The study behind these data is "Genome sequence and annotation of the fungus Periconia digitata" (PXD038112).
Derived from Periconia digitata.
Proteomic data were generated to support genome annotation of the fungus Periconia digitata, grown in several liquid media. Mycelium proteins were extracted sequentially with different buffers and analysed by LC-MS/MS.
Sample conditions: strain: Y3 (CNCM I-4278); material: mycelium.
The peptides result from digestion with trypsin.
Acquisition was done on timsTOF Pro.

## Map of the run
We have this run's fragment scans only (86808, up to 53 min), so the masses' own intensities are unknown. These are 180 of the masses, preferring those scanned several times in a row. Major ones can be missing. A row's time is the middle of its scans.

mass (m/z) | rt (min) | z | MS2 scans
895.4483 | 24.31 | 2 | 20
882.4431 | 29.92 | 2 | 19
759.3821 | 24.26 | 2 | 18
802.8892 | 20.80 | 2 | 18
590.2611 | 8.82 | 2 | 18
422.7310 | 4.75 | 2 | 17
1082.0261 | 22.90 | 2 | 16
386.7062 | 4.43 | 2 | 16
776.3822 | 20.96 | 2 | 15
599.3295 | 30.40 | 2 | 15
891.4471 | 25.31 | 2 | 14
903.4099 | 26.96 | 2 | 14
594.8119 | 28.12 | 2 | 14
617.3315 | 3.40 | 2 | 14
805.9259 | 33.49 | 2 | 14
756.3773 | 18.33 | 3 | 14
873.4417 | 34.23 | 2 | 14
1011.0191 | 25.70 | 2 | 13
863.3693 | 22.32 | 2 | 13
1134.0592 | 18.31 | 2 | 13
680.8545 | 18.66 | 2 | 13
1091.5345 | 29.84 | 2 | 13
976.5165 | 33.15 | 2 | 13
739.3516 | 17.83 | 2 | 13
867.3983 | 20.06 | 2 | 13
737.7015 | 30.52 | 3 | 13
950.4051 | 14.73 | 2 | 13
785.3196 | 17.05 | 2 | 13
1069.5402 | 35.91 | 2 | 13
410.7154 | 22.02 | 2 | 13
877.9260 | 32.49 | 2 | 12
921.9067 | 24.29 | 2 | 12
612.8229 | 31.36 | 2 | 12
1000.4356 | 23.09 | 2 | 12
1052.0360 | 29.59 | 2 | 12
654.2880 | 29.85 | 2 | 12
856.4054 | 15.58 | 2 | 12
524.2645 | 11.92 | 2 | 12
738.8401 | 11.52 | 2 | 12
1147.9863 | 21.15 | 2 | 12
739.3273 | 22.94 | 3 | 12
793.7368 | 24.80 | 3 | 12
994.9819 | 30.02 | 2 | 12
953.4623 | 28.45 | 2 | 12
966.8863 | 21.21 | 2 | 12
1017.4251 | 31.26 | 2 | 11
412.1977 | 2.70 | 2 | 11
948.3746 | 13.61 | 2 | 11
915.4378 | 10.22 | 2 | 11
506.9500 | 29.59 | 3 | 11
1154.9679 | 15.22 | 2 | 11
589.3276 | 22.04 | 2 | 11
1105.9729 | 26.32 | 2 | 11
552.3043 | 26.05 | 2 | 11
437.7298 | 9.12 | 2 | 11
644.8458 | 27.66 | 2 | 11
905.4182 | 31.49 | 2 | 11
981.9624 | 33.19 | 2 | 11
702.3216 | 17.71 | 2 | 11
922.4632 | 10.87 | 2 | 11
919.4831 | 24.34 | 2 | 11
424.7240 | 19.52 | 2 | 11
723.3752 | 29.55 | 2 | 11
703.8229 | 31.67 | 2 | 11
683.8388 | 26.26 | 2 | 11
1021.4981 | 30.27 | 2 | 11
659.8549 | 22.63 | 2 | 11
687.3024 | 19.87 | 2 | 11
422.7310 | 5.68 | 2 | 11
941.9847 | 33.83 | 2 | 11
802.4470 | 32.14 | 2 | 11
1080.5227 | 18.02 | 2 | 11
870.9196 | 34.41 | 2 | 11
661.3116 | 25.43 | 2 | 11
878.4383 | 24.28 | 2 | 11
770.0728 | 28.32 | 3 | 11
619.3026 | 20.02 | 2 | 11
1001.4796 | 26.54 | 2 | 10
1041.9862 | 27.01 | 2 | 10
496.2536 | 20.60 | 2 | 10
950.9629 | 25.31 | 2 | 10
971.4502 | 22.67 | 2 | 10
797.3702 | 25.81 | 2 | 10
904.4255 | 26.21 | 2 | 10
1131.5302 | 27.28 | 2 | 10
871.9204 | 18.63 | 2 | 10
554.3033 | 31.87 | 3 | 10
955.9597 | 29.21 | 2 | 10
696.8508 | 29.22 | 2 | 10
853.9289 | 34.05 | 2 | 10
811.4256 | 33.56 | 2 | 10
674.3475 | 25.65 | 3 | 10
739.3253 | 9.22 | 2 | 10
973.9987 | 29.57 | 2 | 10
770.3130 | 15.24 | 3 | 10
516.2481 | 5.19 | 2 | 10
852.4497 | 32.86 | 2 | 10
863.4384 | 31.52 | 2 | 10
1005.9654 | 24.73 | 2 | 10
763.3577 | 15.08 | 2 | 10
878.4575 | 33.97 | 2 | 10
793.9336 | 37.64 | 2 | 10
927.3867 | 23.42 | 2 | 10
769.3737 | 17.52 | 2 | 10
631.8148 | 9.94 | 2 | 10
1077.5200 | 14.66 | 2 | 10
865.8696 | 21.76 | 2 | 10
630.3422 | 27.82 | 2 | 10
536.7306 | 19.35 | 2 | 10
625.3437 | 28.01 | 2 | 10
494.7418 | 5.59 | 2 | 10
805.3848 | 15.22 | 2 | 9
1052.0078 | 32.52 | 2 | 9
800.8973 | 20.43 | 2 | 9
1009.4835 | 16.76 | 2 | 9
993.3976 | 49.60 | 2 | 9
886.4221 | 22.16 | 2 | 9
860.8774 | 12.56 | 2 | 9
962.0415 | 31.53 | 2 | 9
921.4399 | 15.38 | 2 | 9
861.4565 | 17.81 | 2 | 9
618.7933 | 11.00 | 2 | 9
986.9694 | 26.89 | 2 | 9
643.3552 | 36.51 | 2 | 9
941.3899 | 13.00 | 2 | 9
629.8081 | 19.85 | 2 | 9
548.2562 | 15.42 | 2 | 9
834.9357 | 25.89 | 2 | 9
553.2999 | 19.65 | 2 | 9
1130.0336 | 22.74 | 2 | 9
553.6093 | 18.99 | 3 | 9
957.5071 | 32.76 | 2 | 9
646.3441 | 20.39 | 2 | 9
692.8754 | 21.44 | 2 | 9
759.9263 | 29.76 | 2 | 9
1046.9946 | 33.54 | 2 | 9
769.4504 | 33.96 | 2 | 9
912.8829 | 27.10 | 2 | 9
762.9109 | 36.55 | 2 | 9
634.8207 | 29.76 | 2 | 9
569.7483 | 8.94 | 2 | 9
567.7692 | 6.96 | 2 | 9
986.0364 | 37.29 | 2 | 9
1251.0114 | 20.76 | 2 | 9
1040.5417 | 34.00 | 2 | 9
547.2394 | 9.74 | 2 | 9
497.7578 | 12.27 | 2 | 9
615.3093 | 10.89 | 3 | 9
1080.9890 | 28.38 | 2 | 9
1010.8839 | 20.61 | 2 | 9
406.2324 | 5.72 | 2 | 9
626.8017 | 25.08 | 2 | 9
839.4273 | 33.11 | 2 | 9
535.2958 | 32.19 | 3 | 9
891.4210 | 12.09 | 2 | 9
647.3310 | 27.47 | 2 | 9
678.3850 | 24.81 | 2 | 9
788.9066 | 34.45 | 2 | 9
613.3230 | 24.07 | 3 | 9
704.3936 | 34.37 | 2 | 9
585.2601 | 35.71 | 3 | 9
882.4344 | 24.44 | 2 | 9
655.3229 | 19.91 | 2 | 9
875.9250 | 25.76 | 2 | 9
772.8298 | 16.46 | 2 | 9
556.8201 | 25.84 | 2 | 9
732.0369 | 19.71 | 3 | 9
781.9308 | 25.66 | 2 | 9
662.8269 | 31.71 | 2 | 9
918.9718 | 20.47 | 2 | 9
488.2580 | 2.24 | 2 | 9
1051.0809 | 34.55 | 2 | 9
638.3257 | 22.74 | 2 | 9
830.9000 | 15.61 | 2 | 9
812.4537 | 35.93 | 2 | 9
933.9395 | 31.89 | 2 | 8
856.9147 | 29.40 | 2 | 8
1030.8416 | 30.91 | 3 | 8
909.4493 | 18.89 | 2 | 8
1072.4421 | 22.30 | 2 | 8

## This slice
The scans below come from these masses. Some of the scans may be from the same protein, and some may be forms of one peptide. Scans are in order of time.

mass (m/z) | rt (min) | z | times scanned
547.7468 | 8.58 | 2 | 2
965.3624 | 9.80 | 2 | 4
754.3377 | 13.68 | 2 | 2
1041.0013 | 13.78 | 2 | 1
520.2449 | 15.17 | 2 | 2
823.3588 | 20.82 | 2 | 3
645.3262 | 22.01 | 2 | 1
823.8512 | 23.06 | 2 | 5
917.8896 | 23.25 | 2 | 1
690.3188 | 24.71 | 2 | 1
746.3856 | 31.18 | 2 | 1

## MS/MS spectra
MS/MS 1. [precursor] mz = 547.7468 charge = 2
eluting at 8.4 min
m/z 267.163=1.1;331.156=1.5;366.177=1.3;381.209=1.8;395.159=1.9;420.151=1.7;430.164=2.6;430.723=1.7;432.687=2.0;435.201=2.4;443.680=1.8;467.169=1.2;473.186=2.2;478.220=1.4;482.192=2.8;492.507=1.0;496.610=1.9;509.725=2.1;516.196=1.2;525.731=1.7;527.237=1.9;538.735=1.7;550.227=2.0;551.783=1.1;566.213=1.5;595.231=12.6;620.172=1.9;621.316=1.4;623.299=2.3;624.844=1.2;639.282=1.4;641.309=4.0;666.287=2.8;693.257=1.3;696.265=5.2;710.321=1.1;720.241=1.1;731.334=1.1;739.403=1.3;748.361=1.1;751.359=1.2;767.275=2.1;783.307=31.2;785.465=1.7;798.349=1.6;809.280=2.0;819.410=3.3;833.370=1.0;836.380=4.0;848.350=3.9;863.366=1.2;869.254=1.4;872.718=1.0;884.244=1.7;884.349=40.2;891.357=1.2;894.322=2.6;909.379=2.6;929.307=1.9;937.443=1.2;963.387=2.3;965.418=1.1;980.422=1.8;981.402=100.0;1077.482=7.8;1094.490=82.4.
Top hit: LPTSTC[Carbamidomethyl]AC[Carbamidomethyl]GK (confident, 99%)
Peak assignments: 381.21: b4-H2O, 420.15: int. STC[Carbamidomethyl]A, 435.20: y4, 482.19: y9-H2O++, 538.74: p-H2O++, 595.23: y5, 696.27: y6, 731.33: b7, 783.31: y7, 863.37: a8, 884.35: y8, 891.36: b8, 963.39: y9-H2O, 981.40: y9, 1094.49: p

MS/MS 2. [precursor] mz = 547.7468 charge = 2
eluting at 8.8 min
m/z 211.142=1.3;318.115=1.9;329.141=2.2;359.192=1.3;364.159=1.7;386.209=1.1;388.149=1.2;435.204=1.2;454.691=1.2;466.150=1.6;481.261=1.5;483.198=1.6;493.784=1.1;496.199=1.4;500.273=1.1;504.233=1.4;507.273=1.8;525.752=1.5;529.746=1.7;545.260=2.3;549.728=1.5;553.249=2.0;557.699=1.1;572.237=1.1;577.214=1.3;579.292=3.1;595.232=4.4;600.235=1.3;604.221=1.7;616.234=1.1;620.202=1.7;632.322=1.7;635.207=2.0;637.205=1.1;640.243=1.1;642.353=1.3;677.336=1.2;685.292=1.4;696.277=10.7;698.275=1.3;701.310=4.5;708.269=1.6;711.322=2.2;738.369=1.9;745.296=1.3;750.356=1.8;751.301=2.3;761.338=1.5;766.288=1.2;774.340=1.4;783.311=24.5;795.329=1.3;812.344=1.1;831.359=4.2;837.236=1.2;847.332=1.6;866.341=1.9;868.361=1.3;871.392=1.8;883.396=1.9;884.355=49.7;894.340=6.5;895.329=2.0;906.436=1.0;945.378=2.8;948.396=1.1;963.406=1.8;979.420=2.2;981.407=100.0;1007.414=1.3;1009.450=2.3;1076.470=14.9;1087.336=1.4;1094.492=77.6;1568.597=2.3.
The same precursor as scan 1 and at about the same time. The peaks in common include scan 1's y4, y5, y6, y7, y8 and y9.
Top hit: LPTSTC[Carbamidomethyl]AC[Carbamidomethyl]GK (confident, 99%)
Peak assignments: 211.14: b2, 364.16: y3, 435.20: y4, 500.27: b5, 595.23: y5, 696.28: y6, 766.29: y7-NH3, 783.31: y7, 866.34: y8-H2O, 884.36: y8, 948.40: b9, 963.41: y9-H2O, 981.41: y9, 1094.49: p

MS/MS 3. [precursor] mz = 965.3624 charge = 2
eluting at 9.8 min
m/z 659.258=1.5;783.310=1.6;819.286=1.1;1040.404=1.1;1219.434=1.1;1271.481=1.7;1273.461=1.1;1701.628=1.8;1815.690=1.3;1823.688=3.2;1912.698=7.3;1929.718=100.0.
Top hit: NNGNC[Carbamidomethyl]VC[Carbamidomethyl]AQEATC[Carbamidomethyl]SC[Carbamidomethyl]GK (probable, 90%)
Peak assignments: 659.26: b6, 783.31: y7, 819.29: b7, 1040.40: y9, 1271.48: y11, 1701.63: y15, 1815.69: y16, 1929.72: p

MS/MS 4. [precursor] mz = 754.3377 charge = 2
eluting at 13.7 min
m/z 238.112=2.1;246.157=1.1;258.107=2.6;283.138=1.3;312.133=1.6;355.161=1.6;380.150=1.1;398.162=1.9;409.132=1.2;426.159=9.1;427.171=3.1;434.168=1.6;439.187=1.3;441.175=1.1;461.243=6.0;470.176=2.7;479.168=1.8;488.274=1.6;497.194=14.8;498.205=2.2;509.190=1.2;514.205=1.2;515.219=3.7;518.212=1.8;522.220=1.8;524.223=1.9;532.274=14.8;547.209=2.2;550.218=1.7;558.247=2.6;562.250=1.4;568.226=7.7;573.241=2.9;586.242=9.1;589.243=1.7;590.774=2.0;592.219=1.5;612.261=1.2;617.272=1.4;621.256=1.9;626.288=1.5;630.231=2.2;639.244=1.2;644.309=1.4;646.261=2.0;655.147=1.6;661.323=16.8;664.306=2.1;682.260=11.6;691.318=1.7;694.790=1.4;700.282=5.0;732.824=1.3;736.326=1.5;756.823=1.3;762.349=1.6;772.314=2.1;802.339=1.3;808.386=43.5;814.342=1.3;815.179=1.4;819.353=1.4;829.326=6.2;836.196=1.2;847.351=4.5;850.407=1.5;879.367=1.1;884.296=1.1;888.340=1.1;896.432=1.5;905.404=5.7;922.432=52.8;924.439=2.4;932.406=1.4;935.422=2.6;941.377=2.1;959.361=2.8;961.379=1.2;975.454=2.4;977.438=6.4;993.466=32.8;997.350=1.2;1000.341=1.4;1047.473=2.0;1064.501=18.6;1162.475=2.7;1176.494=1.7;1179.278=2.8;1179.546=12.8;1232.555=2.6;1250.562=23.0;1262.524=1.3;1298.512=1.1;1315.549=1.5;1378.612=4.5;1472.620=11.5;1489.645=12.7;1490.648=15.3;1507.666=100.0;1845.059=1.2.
Top hit: EQADAANFEASQAR (confident, 99%)
Peak assignments: 246.16: y2, 258.11: b2, 426.16: b4-H2O, 461.24: y4, 497.19: b5-H2O, 532.27: y5, 558.25: a6, 568.23: b6-H2O, 586.24: b6, 617.27: y12-NH3++, 661.32: y6, 700.28: b7, 808.39: y7, 819.35: a8, 829.33: b8-H2O, 847.35: b8, 905.40: y8-NH3, 922.43: y8, 959.36: b9-NH3, 975.45: y9-H2O, 993.47: y9, 1047.47: y10-NH3, 1064.50: y10, 1179.55: y11, 1232.56: y12-H2O, 1250.56: y12, 1262.52: b12, 1315.55: b13-H2O, 1378.61: y13, 1507.67: p

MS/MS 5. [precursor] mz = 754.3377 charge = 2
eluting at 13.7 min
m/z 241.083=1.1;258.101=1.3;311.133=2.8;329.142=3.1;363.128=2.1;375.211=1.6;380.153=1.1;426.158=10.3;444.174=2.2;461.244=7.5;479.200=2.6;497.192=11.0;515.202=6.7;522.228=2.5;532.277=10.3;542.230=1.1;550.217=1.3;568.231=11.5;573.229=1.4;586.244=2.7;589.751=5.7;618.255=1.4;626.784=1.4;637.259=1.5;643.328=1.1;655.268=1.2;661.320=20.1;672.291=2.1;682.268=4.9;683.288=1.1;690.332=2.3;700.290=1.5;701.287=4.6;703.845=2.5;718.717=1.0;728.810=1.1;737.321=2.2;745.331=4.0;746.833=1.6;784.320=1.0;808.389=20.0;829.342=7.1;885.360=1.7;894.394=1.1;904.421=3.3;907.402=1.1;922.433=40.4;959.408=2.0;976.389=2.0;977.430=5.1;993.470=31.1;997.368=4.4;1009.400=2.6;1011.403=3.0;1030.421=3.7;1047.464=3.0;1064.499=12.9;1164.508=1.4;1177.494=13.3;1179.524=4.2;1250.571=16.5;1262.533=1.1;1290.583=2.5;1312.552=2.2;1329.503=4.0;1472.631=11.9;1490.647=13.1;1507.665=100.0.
Same precursor as scan 4 and at about the same time. The peaks in common include that scan's y5, y6, y7, y8, y9, y10, y11 and y12.
Top hit: EQADAANFEASQAR (confident, 99%)
Peak assignments: 241.08: b2-NH3, 311.13: b3-H2O, 329.14: b3, 426.16: b4-H2O, 444.17: b4, 461.24: y4, 497.19: b5-H2O, 515.20: b5, 532.28: y5, 568.23: b6-H2O, 586.24: b6, 643.33: y6-H2O, 661.32: y6, 672.29: a7, 682.27: b7-H2O, 700.29: b7, 745.33: p-H2O++, 808.39: y7, 829.34: b8-H2O, 904.42: y8-H2O, 922.43: y8, 976.39: b9, 993.47: y9, 1030.42: b10-NH3, 1047.46: y10-NH3, 1064.50: y10, 1179.52: y11, 1250.57: y12, 1262.53: b12, 1507.67: p

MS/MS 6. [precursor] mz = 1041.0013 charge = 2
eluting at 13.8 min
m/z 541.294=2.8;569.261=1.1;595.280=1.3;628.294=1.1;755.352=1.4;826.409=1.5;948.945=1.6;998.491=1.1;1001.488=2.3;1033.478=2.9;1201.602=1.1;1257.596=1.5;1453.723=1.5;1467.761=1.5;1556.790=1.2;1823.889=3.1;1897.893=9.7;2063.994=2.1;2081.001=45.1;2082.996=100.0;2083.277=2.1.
Top hit: EQPATTPTQASQQATPEAPK (possible, 60%); none of these (possible, 40%)
Peak assignments: 541.29: y5, 628.29: b6, 826.41: b8, 1453.72: y14, 1823.89: y18, 2081.00: p

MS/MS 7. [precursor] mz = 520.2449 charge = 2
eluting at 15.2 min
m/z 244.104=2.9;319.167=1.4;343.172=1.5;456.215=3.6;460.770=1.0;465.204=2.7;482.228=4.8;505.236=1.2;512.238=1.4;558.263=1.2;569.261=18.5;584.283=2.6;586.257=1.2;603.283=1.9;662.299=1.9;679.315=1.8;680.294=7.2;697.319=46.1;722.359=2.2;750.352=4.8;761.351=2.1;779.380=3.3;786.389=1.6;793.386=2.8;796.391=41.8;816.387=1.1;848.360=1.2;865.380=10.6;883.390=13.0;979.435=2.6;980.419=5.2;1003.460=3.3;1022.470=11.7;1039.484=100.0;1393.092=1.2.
Top hit: no confident match

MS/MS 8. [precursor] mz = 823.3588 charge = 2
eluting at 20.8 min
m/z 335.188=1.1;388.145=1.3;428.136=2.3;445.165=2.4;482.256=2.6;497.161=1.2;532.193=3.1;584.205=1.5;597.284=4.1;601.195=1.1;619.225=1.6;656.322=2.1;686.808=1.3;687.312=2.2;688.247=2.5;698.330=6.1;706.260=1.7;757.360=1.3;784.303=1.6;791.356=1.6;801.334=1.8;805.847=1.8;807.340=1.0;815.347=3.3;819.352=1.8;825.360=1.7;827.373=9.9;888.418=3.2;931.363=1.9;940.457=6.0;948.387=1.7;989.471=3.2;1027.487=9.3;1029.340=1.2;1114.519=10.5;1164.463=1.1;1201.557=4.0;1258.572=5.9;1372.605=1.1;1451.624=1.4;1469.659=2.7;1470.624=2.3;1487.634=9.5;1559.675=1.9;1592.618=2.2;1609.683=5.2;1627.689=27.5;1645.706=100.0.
Top hit: SADNGSSSLETDFTSK (confident, 99%)
Peak assignments: 335.19: y3, 388.15: b4, 428.14: b5-NH3, 445.17: b5, 482.26: y4, 532.19: b6, 597.28: y5, 619.23: b7, 686.81: y13++, 688.25: b8-H2O, 698.33: y6, 706.26: b8, 801.33: b9-H2O, 819.35: b9, 827.37: y7, 931.36: b10-NH3, 940.46: y8, 948.39: b10, 1027.49: y9, 1114.52: y10, 1164.46: b12, 1201.56: y11, 1258.57: y12, 1372.61: y13, 1470.62: y14-NH3, 1487.63: y14, 1645.71: p

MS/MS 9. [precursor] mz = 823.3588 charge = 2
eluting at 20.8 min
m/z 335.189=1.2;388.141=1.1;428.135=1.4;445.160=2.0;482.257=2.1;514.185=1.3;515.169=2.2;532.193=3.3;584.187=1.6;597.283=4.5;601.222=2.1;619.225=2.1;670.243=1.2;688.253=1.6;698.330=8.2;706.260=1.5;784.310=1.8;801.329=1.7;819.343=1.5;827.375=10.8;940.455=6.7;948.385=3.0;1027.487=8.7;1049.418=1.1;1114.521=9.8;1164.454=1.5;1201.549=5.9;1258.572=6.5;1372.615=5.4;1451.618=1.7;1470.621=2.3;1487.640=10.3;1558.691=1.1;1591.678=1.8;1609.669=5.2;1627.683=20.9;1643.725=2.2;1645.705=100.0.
Same precursor as scan 8 and at about the same time. Shared peaks include scan 8's y7, y8, y9, y10, y11, y12, y13 and y14.
Top hit: SADNGSSSLETDFTSK (confident, 99%)
Peak assignments: 335.19: y3, 388.14: b4, 428.14: b5-NH3, 445.16: b5, 482.26: y4, 514.19: b6-H2O, 515.17: b6-NH3, 532.19: b6, 597.28: y5, 601.22: b7-H2O, 619.23: b7, 688.25: b8-H2O, 698.33: y6, 706.26: b8, 801.33: b9-H2O, 819.34: b9, 827.38: y7, 940.46: y8, 948.39: b10, 1027.49: y9, 1049.42: b11, 1114.52: y10, 1164.45: b12, 1201.55: y11, 1258.57: y12, 1372.62: y13, 1470.62: y14-NH3, 1487.64: y14, 1558.69: y15, 1645.71: p

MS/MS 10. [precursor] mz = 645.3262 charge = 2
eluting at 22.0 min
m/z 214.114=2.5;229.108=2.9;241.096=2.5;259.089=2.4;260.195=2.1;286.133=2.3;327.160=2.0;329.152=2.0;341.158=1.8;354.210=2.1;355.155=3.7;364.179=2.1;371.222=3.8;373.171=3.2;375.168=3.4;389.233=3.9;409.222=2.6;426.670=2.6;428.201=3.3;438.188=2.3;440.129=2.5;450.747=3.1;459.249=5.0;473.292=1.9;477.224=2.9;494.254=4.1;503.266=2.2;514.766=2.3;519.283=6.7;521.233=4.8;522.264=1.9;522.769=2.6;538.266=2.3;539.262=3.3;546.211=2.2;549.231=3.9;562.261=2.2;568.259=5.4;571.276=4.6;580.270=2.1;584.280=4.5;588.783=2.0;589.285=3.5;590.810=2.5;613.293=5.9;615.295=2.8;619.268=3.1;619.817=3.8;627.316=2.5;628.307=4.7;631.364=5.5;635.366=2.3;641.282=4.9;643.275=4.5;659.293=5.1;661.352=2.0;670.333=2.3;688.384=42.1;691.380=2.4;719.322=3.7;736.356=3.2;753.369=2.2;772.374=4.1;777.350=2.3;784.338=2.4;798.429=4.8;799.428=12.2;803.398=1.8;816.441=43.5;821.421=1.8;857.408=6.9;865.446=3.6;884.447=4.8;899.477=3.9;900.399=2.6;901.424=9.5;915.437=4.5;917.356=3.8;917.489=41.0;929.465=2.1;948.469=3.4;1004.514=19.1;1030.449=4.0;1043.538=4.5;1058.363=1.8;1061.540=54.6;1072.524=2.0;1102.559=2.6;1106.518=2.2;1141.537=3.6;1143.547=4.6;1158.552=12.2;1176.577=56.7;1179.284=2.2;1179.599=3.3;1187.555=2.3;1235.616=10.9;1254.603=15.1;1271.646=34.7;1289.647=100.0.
Top hit: LDGSTQGLEELK (confident, 99%)
Peak assignments: 259.09: int. EE, 260.20: y2, 286.13: b3, 355.16: b4-H2O, 371.22: y3-H2O, 373.17: b4, 389.23: y3, 459.25: y8++, 494.25: y9-NH3++, 522.26: y10-H2O++, 522.77: y10-NH3++, 580.27: y11-NH3++, 588.78: y11++, 631.36: y5, 641.28: b7-H2O, 659.29: b7, 688.38: y6, 772.37: b8, 798.43: y7-H2O, 799.43: y7-NH3, 816.44: y7, 899.48: y8-H2O, 901.42: b9, 917.49: y8, 1004.51: y9, 1030.45: b10, 1043.54: y10-H2O, 1061.54: y10, 1143.55: b11, 1158.55: y11-H2O, 1176.58: y11, 1289.65: p

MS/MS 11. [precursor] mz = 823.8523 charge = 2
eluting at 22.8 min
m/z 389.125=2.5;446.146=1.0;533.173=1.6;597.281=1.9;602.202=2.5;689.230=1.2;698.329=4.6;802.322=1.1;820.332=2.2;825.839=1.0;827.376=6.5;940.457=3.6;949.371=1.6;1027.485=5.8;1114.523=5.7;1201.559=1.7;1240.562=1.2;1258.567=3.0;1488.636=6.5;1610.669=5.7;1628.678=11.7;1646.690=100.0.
Against scan 8, this peptide measures about 0.99 Da heavier. Shared peaks include that scan's y5, y6, y7, y8, y9, y10, y11 and y12. Shifted by that mass: that scan's b4 to 389.13, b5 to 446.15, b6 to 533.17, b9 to 820.33, b10 to 949.37.
Top hit: SADN[Deamidated]GSSSLETDFTSK (probable, 95%)
Peak assignments: 389.13: b4, 446.15: b5, 533.17: b6, 597.28: y5, 602.20: b7-H2O, 689.23: b8-H2O, 698.33: y6, 802.32: b9-H2O, 820.33: b9, 827.38: y7, 940.46: y8, 949.37: b10, 1027.49: y9, 1114.52: y10, 1201.56: y11, 1240.56: y12-H2O, 1258.57: y12, 1488.64: y14, 1646.69: p

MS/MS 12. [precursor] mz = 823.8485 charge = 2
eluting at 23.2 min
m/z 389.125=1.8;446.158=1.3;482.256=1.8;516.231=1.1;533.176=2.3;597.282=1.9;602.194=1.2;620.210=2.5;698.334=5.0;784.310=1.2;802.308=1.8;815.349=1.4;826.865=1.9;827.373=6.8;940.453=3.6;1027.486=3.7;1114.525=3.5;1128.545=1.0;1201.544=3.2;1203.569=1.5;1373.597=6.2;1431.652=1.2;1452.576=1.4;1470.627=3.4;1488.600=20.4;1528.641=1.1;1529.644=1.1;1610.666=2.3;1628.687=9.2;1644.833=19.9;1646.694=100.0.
Same precursor as scan 11 and at about the same time. Recurring here: that scan's b6, y5, y6, y7, y8, y9, y10 and y11.
Top hit: SADN[Deamidated]GSSSLETDFTSK (confident, 99%)
Peak assignments: 389.13: b4, 482.26: y4, 533.18: b6, 597.28: y5, 602.19: b7-H2O, 620.21: b7, 698.33: y6, 802.31: b9-H2O, 827.37: y7, 940.45: y8, 1027.49: y9, 1114.53: y10, 1201.54: y11, 1373.60: y13, 1470.63: y14-H2O, 1488.60: y14, 1646.69: p

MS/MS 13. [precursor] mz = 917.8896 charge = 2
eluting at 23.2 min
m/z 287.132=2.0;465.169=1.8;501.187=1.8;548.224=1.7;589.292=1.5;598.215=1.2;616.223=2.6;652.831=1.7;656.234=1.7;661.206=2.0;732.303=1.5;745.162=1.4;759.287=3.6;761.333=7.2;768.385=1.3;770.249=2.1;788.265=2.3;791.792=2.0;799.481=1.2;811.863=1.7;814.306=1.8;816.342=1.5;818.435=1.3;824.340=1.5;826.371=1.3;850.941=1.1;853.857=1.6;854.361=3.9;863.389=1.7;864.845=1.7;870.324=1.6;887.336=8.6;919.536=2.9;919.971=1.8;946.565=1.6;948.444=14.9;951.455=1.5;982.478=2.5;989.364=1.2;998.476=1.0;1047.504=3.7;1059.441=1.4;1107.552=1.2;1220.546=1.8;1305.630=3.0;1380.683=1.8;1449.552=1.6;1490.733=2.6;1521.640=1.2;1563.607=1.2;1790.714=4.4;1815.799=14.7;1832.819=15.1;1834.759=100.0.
Top hit: GAGEGEDGDVPFDDTTPR (probable, 90%)
Peak assignments: 501.19: b6, 589.29: y5, 598.22: b7-H2O, 616.22: b7, 770.25: b9-H2O, 788.27: b9, 816.34: y15-H2O++, 853.86: y16++, 887.34: b10, 948.44: y8, 1047.50: y9, 1563.61: b16, 1834.76: p

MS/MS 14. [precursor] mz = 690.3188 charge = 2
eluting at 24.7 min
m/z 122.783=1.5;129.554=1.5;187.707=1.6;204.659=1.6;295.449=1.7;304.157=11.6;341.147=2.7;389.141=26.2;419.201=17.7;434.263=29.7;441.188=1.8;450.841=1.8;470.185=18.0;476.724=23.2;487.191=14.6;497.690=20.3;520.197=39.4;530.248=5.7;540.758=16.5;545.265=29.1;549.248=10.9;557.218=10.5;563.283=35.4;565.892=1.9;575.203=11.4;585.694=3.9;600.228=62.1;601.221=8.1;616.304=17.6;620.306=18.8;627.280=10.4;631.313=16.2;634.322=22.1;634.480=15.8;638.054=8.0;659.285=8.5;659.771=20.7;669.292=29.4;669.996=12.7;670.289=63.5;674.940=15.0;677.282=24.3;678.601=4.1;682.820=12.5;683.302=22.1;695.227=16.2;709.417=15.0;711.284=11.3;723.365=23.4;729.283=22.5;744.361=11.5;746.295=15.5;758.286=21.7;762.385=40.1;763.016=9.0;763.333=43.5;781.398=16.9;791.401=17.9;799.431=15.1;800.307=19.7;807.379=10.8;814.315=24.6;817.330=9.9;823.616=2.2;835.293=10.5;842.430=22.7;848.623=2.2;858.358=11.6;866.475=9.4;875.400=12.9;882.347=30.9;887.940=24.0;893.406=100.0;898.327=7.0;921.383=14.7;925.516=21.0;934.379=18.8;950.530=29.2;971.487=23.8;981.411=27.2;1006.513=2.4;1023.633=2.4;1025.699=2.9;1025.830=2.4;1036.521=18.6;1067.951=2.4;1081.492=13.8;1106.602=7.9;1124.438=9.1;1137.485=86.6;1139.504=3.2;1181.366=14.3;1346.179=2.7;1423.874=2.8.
Top hit: no reliable match

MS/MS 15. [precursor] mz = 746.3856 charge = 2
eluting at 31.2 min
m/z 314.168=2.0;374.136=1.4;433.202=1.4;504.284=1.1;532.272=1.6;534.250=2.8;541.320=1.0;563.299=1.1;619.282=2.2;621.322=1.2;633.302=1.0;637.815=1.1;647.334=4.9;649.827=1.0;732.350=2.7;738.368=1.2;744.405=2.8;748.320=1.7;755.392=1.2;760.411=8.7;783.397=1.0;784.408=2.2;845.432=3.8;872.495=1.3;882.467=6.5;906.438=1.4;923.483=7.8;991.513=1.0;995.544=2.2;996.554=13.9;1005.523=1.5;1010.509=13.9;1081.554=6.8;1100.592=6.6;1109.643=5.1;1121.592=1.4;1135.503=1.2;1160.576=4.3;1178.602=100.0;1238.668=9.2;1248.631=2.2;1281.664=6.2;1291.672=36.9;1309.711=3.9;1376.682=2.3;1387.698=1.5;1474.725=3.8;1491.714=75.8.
Top hit: AELPASYLITEER (confident, 99%)
Peak assignments: 314.17: b3, 433.20: y3, 532.27: y9-H2O++, 534.25: y4, 647.33: y5, 732.35: b7, 760.41: y6, 845.43: b8, 906.44: y7-NH3, 923.48: y7, 1010.51: y8, 1081.55: y9, 1160.58: y10-H2O, 1178.60: y10, 1291.67: y11

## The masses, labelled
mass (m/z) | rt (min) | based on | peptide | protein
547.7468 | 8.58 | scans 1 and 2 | LPTSTC[Carbamidomethyl]AC[Carbamidomethyl]GK | DUF7871 domain-containing protein (A0A9W4UQ36)
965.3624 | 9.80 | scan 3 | NNGNC[Carbamidomethyl]VC[Carbamidomethyl]AQEATC[Carbamidomethyl]SC[Carbamidomethyl]GK | DUF7871 domain-containing protein (A0A9W4UQ36)
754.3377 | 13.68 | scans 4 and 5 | EQADAANFEASQAR | Uncharacterized protein (A0A9W4XTA2)
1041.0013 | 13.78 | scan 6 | EQPATTPTQASQQATPEAPK (uncertain) | Uncharacterized protein (A0A9W4XTA2), if the peptide is right
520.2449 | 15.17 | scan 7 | no label | -
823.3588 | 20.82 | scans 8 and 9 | SADNGSSSLETDFTSK | DUF7871 domain-containing protein (A0A9W4UQ36)
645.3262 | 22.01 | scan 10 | LDGSTQGLEELK | FAD dependent oxidoreductase domain-containing protein (A0A9W4XRP4)
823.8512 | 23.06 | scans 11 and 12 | SADN[Deamidated]GSSSLETDFTSK | DUF7871 domain-containing protein (A0A9W4UQ36)
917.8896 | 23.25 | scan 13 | GAGEGEDGDVPFDDTTPR | Uncharacterized protein (A0A9W4XTA2)
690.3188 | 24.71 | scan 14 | no label | -
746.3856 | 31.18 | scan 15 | AELPASYLITEER | FAD dependent oxidoreductase domain-containing protein (A0A9W4XRP4)

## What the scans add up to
- Scans 1, 2, 3, 8, 9, 11 and 12: 3 peptides of DUF7871 domain-containing protein (PDIGIT_LOCUS13182, A0A9W4UQ36). These scans cover residues 7-23, 40-49 and 60-75 of its 76 residues.
- Scans 4, 5 and 13: 2 peptides of Uncharacterized protein (PDIGIT_LOCUS5065, A0A9W4XTA2). These scans cover residues 286-299 and 380-397 of its 532 residues. Scan 6 may belong here too.
- Scans 10 and 15: 2 peptides of FAD dependent oxidoreductase domain-containing protein (PDIGIT_LOCUS14326, A0A9W4XRP4). These scans cover residues 353-364 and 437-449 of its 468 residues.